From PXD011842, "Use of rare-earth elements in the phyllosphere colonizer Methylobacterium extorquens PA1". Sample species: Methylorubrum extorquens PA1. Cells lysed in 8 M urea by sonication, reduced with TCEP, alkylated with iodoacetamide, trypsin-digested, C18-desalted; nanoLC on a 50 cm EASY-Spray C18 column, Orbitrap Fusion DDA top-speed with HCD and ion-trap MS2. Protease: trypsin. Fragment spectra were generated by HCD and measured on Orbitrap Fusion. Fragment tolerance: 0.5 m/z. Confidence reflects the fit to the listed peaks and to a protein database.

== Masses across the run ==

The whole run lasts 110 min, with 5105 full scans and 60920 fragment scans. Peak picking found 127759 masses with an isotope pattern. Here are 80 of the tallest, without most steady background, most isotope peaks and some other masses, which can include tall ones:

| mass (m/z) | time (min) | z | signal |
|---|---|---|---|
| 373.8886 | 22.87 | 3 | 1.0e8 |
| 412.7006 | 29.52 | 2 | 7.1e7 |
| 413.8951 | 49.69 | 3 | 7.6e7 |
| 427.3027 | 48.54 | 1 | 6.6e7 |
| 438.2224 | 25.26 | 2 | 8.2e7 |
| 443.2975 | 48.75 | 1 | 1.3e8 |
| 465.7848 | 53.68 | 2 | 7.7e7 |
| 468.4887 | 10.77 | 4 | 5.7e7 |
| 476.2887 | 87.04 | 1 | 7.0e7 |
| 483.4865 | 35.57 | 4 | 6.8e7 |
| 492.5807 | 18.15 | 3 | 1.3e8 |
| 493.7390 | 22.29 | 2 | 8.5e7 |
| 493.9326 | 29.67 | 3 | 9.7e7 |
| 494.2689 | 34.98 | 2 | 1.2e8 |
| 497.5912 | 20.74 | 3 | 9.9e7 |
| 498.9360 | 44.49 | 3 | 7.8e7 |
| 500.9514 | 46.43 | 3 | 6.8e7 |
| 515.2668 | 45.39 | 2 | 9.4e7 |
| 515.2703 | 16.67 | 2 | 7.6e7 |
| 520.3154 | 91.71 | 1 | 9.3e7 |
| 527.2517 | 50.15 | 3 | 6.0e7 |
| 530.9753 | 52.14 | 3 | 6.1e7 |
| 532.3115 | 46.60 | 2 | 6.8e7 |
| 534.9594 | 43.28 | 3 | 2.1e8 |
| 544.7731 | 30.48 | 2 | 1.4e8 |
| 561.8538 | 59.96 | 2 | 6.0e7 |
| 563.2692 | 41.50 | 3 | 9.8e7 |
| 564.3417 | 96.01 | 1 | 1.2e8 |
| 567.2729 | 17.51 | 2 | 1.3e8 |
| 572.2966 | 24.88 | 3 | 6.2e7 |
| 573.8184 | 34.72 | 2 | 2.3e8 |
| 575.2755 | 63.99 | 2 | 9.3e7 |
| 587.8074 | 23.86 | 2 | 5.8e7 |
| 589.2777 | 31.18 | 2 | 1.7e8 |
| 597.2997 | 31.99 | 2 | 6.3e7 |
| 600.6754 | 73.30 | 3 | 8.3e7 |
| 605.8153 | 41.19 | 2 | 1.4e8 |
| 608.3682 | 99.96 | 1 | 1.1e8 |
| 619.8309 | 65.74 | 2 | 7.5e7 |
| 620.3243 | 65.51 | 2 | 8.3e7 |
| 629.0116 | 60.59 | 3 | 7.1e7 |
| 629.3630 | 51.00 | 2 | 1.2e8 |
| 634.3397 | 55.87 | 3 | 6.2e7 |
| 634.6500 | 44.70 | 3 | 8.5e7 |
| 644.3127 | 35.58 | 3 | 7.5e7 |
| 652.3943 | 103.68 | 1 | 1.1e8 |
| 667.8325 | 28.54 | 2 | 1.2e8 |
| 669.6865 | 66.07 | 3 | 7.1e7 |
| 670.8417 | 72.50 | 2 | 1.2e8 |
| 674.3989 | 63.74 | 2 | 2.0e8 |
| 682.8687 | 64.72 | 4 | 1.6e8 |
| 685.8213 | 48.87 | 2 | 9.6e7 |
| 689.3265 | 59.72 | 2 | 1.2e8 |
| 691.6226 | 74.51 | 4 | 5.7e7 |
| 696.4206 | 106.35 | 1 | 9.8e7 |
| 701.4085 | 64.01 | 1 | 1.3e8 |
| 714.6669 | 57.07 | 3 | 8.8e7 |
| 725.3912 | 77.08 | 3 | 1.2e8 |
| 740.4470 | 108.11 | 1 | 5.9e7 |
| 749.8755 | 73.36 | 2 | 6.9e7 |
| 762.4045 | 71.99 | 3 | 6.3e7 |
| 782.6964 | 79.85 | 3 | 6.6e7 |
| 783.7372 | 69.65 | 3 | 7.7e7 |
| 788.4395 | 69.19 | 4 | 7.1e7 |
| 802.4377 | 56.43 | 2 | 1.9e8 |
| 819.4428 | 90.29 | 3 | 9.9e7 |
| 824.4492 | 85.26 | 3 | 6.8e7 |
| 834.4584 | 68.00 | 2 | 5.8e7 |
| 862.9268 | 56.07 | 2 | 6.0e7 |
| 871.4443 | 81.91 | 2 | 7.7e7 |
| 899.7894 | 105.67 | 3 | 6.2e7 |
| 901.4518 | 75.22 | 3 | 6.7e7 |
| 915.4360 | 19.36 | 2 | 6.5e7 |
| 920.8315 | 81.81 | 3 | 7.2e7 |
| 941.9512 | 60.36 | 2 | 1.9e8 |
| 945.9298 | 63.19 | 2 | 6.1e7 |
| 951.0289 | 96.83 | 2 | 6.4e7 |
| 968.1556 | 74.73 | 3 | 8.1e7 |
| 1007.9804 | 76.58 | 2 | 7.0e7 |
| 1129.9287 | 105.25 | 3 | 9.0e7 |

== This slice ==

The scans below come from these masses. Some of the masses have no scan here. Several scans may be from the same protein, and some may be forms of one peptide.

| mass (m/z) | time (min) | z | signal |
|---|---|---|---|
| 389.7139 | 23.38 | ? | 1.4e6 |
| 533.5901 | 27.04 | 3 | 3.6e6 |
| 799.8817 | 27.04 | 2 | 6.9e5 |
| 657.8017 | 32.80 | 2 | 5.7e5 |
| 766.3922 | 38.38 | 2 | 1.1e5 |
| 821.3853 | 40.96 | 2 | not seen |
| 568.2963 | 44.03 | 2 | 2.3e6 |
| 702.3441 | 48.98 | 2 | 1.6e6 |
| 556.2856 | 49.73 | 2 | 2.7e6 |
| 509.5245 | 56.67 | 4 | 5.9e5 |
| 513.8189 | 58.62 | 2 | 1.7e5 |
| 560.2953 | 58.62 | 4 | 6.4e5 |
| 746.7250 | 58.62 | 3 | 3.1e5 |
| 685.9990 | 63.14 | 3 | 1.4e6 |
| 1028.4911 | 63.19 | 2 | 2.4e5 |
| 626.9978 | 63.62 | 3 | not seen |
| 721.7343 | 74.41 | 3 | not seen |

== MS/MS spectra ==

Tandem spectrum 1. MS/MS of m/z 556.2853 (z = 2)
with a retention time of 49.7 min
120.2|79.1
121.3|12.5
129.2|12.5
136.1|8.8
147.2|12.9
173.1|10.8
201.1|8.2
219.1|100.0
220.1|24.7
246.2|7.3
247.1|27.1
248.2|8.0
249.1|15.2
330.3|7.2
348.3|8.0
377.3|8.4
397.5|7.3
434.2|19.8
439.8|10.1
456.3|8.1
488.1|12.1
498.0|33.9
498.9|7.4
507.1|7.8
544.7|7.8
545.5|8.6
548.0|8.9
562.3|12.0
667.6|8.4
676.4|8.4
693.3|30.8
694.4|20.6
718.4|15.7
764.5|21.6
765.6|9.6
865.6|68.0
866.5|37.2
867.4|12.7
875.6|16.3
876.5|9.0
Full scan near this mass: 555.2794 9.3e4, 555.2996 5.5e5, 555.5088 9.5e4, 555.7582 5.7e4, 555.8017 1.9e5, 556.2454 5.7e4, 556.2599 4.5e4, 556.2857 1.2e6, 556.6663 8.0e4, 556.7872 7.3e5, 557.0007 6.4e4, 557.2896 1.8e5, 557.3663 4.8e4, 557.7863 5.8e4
Candidate peptides:
- VFTAMQGMVK (0.99)
Identified fragments: y1 147.2 | y2 246.2 | y3 377.3 | y4 434.2 | y5 562.3 | y6 693.3 | y7 764.5 | y8 865.6 | y9^2 507.1 | b2 247.1 | b3 348.3 | y1-H2O 129.2 | y6-NH3 676.4 | y9-H2O^2 498.0 | b3-H2O 330.3 | b7-NH3 718.4 | a2 219.1 | F immonium 120.2 | y7 isotope 765.6

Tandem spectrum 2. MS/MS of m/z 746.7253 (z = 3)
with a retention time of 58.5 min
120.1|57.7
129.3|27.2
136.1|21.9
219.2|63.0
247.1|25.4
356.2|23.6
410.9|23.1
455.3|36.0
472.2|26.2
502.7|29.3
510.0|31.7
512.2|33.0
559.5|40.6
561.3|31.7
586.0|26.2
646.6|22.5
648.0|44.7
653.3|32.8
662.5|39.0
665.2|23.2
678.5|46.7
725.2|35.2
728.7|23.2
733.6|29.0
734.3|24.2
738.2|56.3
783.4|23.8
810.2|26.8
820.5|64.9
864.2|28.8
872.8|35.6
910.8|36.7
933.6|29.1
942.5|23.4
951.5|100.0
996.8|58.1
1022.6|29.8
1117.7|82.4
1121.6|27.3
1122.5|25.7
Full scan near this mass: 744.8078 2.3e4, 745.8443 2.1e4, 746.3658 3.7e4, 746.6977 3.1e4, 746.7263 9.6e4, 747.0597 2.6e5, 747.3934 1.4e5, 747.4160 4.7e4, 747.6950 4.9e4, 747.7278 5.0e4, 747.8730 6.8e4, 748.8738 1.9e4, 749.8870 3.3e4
Candidate peptides:
- FVTATKVDALAVAMGTSHGAYK (0.99)
Identified fragments: y6 662.5 | y8 820.5 | y8^2 410.9 | y9 951.5 | y10 1022.6 | y11 1121.6 | y11^2 561.3 | y13^2 653.3 | y18^2 910.8 | y20^2 996.8 | b2 247.1 | b9 933.6 | b11 1117.7 | b11^2 559.5 | a2 219.2 | F immonium 120.1 | Y immonium 136.1

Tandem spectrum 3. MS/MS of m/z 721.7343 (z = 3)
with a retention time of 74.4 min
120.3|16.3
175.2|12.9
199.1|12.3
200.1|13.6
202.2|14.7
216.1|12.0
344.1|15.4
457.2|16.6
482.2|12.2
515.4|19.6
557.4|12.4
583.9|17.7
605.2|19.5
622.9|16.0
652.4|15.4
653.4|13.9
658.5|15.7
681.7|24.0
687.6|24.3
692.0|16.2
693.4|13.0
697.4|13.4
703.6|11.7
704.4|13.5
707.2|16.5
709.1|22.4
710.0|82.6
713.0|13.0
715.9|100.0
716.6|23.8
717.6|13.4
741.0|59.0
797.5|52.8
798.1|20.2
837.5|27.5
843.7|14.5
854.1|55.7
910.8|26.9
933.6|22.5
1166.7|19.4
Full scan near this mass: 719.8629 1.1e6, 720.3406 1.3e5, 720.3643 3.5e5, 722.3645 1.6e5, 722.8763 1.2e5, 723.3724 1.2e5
Candidate peptides:
- SGAQLLLSNITEVGQHGALVR (0.99)
Identified fragments: y1 175.2 | y5 515.4 | y6 652.4 | y8 837.5 | y11 1166.7 | y11^2 583.9 | y13^2 697.4 | y14^2 741.0 | y15^2 797.5 | y16^2 854.1 | y17^2 910.8 | b3 216.1 | b4 344.1 | b5 457.2 | precursor-H2O^3 715.9

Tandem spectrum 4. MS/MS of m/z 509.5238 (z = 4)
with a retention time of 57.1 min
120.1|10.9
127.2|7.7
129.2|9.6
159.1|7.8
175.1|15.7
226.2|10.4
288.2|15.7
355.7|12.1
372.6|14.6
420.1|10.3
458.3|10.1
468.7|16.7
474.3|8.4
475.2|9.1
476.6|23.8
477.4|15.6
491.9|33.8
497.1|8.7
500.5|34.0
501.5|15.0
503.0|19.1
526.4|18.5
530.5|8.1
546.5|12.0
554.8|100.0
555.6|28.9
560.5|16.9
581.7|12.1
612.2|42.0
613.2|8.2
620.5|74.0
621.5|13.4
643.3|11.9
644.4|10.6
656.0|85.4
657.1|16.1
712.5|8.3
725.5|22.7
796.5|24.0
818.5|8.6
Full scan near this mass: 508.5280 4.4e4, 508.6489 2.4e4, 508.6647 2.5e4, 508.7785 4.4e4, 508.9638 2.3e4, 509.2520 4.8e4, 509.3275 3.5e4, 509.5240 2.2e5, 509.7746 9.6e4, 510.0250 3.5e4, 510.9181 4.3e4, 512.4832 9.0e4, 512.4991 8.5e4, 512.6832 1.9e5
Candidate peptides:
- KPDGDVLAMGVIEEIHRR (0.99)
Identified fragments: y1 175.1 | y8^2 526.4 | y9^2 554.8 | y10^2 620.5 | y11^2 656.0 | y12^2 712.5 | b2 226.2 | b6 612.2 | b7 725.5 | b8 796.5 | b6 isotope 613.2

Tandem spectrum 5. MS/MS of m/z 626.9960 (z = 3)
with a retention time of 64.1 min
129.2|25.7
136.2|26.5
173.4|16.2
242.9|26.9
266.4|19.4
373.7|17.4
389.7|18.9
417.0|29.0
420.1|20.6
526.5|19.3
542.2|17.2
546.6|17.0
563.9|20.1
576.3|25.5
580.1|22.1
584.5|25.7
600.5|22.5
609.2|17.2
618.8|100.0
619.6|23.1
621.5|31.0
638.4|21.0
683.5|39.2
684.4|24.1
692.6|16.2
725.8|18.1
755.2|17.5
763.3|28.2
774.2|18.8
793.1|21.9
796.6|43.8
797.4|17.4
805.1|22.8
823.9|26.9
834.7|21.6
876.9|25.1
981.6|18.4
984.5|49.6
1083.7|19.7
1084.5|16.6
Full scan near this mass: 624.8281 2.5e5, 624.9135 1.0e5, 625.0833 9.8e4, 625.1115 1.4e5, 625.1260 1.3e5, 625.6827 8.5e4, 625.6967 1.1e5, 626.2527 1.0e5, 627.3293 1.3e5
Candidate peptides:
- KPDGDVLAMGVIEEIHR (0.90)
Identified fragments: y5 683.5 | b10 984.5 | y9^2 or b11^2 542.2 | y6 or b8 796.6 | y9 or b11 1083.7

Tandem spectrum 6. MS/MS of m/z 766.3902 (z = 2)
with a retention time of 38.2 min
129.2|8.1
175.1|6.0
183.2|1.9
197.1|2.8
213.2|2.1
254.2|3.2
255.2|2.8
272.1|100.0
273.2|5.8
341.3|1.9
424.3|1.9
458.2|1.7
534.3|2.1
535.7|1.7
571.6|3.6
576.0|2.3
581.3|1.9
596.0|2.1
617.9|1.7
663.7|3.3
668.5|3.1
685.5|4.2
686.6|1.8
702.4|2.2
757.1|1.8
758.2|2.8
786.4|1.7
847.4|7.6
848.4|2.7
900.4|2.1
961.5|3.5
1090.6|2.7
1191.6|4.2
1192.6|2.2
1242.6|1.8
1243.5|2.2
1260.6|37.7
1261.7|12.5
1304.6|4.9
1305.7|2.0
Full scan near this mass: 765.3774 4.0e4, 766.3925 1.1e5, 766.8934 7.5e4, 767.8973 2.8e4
Candidate peptides:
- KVLTENPSEFDPR (0.99)
Identified fragments: y1 175.1 | y2 272.1 | y4 534.3 | y7 847.4 | y8 961.5 | y9 1090.6 | y10 1191.6 | y11 1304.6 | y12^2 702.4 | b3 341.3 | b5 571.6 | b6 685.5 | b11 1260.6 | y2-H2O 254.2 | b4-H2O 424.3 | b6-NH3 668.5 | b11-H2O 1242.6 | b11-NH3 1243.5 | b6 isotope 686.6 | y7 isotope 848.4 | y10 isotope 1192.6 | b11 isotope 1261.7 | y11 isotope 1305.7

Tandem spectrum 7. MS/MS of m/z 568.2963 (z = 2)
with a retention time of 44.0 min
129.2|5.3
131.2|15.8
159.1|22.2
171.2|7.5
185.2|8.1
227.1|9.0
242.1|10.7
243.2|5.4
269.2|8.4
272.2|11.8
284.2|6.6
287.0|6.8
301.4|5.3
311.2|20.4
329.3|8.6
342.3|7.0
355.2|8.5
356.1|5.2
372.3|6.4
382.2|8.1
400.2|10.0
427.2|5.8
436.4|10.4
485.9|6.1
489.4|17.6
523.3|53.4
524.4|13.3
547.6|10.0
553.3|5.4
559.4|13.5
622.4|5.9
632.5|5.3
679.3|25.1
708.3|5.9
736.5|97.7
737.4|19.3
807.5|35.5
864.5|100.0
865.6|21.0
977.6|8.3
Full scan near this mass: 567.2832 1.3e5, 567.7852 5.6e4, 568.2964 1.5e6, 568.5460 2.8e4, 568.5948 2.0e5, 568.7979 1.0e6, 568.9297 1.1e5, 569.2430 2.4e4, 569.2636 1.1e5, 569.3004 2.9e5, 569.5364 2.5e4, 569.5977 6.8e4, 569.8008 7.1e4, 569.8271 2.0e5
Candidate peptides:
- SALGAGGVSGFGR (0.99)
Identified fragments: y4 436.4 | y5 523.3 | y6 622.4 | y7 679.3 | y8 736.5 | y9 807.5 | y10 864.5 | y11 977.6 | y11^2 489.4 | b2 159.1 | b3 272.2 | b4 329.3 | b5 400.2 | b4-H2O 311.2 | b5-H2O 382.2 | a2 131.2 | a4 301.4 | a5 372.3 | precursor-H2O^2 559.4 | y5 isotope 524.4 | y8 isotope 737.4 | y10 isotope 865.6

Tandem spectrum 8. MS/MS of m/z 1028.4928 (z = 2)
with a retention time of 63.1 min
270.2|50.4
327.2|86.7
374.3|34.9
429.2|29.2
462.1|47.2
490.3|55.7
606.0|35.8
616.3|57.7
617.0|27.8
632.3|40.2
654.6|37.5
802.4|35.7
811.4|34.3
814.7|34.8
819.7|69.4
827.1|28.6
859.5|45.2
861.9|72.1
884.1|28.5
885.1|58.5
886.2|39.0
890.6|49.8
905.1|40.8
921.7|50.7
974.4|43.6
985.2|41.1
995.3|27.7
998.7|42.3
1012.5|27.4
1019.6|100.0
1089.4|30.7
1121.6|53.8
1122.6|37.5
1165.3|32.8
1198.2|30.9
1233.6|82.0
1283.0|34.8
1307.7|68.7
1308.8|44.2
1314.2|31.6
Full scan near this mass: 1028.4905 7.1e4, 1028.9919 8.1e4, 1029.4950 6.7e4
Candidate peptides:
- TSVSTC(+57.02)LWFDKDAEAAVR (0.90)
Identified fragments: y6 616.3 | y8 859.5 | y9 974.4 | y10 1121.6 | y11 1307.7 | y11^2 654.6 | y15^2 885.1 | y3-H2O 327.2 | b3-H2O 270.2 | precursor-H2O^2 1019.6 | y10 isotope 1122.6 | y11 isotope 1308.8

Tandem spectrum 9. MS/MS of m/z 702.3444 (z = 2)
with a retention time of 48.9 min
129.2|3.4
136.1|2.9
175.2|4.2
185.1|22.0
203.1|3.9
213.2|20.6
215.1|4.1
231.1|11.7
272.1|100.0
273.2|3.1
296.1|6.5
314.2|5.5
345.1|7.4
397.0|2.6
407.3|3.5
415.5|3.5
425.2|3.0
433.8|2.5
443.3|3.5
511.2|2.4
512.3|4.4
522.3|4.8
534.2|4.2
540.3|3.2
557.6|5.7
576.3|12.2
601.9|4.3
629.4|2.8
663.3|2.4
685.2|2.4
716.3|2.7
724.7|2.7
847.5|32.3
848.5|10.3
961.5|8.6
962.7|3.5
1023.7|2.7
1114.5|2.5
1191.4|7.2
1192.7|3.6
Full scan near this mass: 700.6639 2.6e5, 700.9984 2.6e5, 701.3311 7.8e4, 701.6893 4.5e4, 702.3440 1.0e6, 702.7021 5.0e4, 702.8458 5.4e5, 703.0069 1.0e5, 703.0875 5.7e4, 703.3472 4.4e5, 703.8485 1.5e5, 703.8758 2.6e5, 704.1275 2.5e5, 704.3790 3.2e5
Compared with scan 6, this peptide measures about 128.09 Da lighter. Recurring here: that scan's y1, y2, y4, y7, y8 and y10. Shifted by that mass: scan 6's b3 to 213.2 (b2 here), b5 to 443.3 (b4 here).
Candidate peptides:
- VLTENPSEFDPR (0.99)
Identified fragments: y1 175.2 | y2 272.1 | y4 534.2 | y5 663.3 | y7 847.5 | y8 961.5 | y10 1191.4 | b2 213.2 | b3 314.2 | b4 443.3 | b3-H2O 296.1 | b4-H2O 425.2 | b5-NH3 540.3 | b10-H2O 1114.5 | a2 185.1 | y7 isotope 848.5 | y8 isotope 962.7

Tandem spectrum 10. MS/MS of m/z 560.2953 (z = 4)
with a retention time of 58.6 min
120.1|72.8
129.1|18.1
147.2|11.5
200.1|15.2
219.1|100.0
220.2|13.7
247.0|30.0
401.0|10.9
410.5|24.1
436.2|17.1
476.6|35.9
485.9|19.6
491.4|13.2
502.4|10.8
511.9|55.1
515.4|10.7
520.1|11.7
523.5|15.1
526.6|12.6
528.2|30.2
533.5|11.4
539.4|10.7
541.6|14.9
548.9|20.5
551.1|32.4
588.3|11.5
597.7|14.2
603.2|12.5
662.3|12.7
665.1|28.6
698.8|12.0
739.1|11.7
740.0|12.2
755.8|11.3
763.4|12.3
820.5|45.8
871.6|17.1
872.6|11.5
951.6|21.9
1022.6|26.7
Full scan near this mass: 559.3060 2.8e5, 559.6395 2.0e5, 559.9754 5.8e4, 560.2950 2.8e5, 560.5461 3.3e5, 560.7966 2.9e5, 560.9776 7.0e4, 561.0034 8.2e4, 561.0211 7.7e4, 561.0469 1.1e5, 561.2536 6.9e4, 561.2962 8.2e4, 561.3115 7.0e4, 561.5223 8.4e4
The same neutral mass as scan 2, at another charge and at about the same time. Shared peaks include scan 2's y6, y8, y9 and y10.
Candidate peptides:
- FVTATKVDALAVAMGTSHGAYK (0.90)
Identified fragments: y1 147.2 | y6 662.3 | y7 763.4 | y8 820.5 | y9 951.6 | y9^2 476.6 | y10 1022.6 | y10^2 511.9 | y13^3 436.2 | y20^3 665.1 | y1-H2O 129.1 | b5-H2O 502.4 | a2 219.1 | F immonium 120.1

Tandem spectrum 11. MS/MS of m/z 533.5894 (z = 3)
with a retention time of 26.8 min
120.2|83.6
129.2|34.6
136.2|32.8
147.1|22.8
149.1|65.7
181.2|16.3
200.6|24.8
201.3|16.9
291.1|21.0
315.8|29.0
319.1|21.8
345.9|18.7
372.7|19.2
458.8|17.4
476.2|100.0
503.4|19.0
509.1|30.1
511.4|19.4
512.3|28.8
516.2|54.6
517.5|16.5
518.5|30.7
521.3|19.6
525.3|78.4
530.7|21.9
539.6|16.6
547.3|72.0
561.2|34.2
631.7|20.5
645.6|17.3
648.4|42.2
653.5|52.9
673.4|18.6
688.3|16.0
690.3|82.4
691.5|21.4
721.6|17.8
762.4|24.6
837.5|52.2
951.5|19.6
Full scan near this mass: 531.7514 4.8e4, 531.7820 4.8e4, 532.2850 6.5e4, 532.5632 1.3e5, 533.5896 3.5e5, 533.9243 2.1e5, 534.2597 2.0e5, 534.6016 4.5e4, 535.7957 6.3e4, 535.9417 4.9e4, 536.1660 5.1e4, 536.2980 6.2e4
Candidate peptides:
- QRFEEFNTAGQGSK (0.98)
Identified fragments: y1 147.1 | y3 291.1 | y6 547.3 | y7 648.4 | y8 762.4 | b4 561.2 | b5 690.3 | b5^2 345.9 | b6 837.5 | b7 951.5 | y1-H2O 129.2 | y7-H2O^2 315.8 | y8-H2O^2 372.7 | b5-NH3 673.4 | y5 or b7^2 476.2 | F immonium 120.2 | b5 isotope 691.5

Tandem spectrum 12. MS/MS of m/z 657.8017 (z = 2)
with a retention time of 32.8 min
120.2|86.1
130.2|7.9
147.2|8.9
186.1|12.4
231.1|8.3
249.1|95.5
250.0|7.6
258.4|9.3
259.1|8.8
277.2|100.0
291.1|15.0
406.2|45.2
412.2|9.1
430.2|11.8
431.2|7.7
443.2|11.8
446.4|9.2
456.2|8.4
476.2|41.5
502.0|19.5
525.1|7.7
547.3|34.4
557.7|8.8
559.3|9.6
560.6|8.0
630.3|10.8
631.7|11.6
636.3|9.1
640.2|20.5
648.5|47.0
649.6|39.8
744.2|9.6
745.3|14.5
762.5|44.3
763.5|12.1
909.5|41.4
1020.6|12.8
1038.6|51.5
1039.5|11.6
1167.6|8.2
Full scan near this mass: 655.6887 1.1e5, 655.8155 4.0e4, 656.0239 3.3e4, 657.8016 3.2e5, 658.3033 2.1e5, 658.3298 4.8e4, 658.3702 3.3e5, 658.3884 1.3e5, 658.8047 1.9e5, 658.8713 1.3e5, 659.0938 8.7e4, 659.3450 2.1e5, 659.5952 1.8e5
Relative to scan 11, this peptide measures about 284.16 Da lighter. Recurring here: scan 11's y1, y3, y6 and y8. Shifted by that mass: that scan's b4 to 277.2 (b2 here), b5 to 406.2 (b3 here).
Candidate peptides:
- FEEFNTAGQGSK (0.99)
Identified fragments: y1 147.2 | y3 291.1 | y5 476.2 | y6 547.3 | y8 762.5 | y9 909.5 | y10 1038.6 | y11 1167.6 | b2 277.2 | b3 406.2 | y1-NH3 130.2 | y7-H2O 630.3 | y8-NH3 745.3 | y9-H2O^2 446.4 | y10-H2O 1020.6 | b2-H2O 259.1 | a2 249.1 | a4 525.1 | y8 isotope 763.5 | y10 isotope 1039.5

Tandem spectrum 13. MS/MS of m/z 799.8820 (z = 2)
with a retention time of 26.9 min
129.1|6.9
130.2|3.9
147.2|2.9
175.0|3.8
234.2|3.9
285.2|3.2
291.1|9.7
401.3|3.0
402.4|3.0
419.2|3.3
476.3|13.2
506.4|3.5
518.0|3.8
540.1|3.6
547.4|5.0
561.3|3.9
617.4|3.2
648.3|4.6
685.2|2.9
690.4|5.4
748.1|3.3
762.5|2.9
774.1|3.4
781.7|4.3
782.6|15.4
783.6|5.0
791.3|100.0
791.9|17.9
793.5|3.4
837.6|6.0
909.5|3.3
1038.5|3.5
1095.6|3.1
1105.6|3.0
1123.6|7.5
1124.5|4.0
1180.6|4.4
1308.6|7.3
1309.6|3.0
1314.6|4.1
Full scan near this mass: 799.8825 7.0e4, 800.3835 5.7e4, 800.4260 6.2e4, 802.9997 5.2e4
The same neutral mass as scan 11, at another charge and at about the same time. Recurring here: that scan's b4, b5, y1, y3, y6, y7 and y8.
Candidate peptides:
- QRFEEFNTAGQGSK (0.99)
Identified fragments: y1 147.2 | y2 234.2 | y3 291.1 | y4 419.2 | y5 476.3 | y6 547.4 | y7 648.3 | y8 762.5 | y9 909.5 | y10 1038.5 | y12 1314.6 | b2 285.2 | b4 561.3 | b5 690.4 | b9 1123.6 | b10 1180.6 | b11 1308.6 | y1-H2O 129.1 | y4-H2O 401.3 | b9-H2O 1105.6 | a9 1095.6 | precursor-H2O^2 791.3 | b9 isotope 1124.5 | b11 isotope 1309.6

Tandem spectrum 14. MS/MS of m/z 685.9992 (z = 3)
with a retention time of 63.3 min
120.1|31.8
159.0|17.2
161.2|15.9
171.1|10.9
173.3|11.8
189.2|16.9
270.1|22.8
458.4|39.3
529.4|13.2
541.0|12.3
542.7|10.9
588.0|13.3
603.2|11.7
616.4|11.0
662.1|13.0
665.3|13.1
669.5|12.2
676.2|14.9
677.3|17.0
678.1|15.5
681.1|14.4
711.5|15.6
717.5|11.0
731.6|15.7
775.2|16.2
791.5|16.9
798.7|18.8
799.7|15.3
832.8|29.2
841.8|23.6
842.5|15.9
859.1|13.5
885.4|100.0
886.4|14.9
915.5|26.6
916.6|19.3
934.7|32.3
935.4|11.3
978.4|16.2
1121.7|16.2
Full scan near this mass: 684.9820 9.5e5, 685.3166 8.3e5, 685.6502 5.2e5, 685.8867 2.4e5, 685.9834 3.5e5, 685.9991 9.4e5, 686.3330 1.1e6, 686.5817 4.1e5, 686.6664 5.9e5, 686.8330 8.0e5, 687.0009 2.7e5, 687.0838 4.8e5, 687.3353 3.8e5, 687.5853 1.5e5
Same neutral mass as scan 8, in a different charge state and at about the same time. Shared peaks include scan 8's y6, y10 and y15^2.
Candidate peptides:
- TSVSTC(+57.02)LWFDKDAEAAVR (0.99)
Identified fragments: y3^2 173.3 | y6 616.4 | y7 731.6 | y10 1121.7 | y14^2 841.8 | y15^2 885.4 | y16^2 934.7 | y17^2 978.4 | b2 189.2 | b8 935.4 | y8-NH3 842.5 | b2-H2O 171.1 | b5-H2O 458.4 | a2 161.2 | F immonium 120.1 | W immonium 159.0

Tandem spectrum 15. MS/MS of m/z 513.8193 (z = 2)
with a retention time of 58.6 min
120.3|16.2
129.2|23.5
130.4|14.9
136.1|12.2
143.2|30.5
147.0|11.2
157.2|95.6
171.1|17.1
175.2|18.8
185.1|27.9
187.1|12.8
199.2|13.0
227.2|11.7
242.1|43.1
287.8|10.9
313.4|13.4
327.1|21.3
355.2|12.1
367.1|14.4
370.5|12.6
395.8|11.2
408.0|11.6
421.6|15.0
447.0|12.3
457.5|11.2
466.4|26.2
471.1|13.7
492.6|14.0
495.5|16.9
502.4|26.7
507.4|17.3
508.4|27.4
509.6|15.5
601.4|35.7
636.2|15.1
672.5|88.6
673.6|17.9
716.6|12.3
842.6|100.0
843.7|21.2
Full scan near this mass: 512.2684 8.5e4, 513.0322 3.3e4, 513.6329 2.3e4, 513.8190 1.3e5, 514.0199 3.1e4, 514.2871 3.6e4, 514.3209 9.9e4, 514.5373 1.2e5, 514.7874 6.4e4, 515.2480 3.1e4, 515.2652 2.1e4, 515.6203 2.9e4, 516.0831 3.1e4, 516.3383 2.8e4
Candidate peptides:
- ALGIAVEVVR (0.99)
Identified fragments: y1 175.2 | y4 502.4 | y5 601.4 | y6 672.5 | y8 842.6 | b2 185.1 | b3 242.1 | b6-H2O 507.4 | a2 157.2 | y6 isotope 673.6 | y8 isotope 843.7

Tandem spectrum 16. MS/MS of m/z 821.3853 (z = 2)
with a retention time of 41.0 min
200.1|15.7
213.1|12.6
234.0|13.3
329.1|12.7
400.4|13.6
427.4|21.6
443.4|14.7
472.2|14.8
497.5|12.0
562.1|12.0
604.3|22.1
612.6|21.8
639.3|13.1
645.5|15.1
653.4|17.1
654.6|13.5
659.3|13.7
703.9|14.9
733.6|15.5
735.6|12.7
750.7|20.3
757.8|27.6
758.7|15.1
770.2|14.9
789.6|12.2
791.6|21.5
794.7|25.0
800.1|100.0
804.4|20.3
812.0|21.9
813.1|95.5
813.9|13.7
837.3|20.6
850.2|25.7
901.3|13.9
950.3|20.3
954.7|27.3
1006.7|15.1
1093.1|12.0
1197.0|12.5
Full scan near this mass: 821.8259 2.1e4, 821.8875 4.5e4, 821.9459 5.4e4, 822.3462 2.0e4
Candidate peptides:
- (+43.01)-QRFEEFNTAGQGSK (0.40)
Identified fragments: y2 234.0 | b4 604.3

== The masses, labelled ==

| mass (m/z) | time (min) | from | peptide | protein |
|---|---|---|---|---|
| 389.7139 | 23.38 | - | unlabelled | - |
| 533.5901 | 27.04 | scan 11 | QRFEEFNTAGQGSK | fba |
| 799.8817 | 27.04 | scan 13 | QRFEEFNTAGQGSK | fba |
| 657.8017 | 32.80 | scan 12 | FEEFNTAGQGSK | fba |
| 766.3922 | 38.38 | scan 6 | KVLTENPSEFDPR | fba |
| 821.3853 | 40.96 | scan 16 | (+43.01)-QRFEEFNTAGQGSK (only a guess) | fba, if the peptide is right |
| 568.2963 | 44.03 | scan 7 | SALGAGGVSGFGR | Lectin-like protein BA14k (A0AAX3WA02) |
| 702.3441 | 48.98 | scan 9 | VLTENPSEFDPR | fba |
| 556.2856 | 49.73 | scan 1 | VFTAMQGMVK | VOC family protein (A0AAX3WEK6) |
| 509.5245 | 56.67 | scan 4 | KPDGDVLAMGVIEEIHRR | fba |
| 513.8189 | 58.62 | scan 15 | ALGIAVEVVR | histidine kinase (B7L1Y4) |
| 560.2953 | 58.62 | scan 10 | FVTATKVDALAVAMGTSHGAYK | fba |
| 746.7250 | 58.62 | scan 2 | FVTATKVDALAVAMGTSHGAYK | fba |
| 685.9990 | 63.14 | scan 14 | TSVSTC(+57.02)LWFDKDAEAAVR | VOC family protein (A0AAX3WEK6) |
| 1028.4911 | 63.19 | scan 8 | TSVSTC(+57.02)LWFDKDAEAAVR | VOC family protein (A0AAX3WEK6) |
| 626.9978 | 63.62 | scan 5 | KPDGDVLAMGVIEEIHR | fba |
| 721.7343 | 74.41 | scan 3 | SGAQLLLSNITEVGQHGALVR | histidine kinase (B7L1Y4) |

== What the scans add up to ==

- Scans 1, 8 and 14: 2 peptides of VOC family protein (KEC54_27120, A0AAX3WEK6, Methylorubrum extorquens). These scans cover residues 2-19 and 137-146 of its 163 residues.
- Scans 2, 4, 5, 6, 9, 10, 11, 12 and 13: 7 peptides of Fructose-1,6-bisphosphate aldolase (fba, A0A1S1NYK5, Methylorubrum extorquens). These scans cover residues 181-202, 206-223, 290-302 and 318-331 of its 355 residues. Scan 16 may belong here too.
- Scans 3 and 15: 2 peptides of histidine kinase (Mchl_0606, B7L1Y4, Methylorubrum extorquens). These scans cover residues 300-309 and 410-430 of its 464 residues.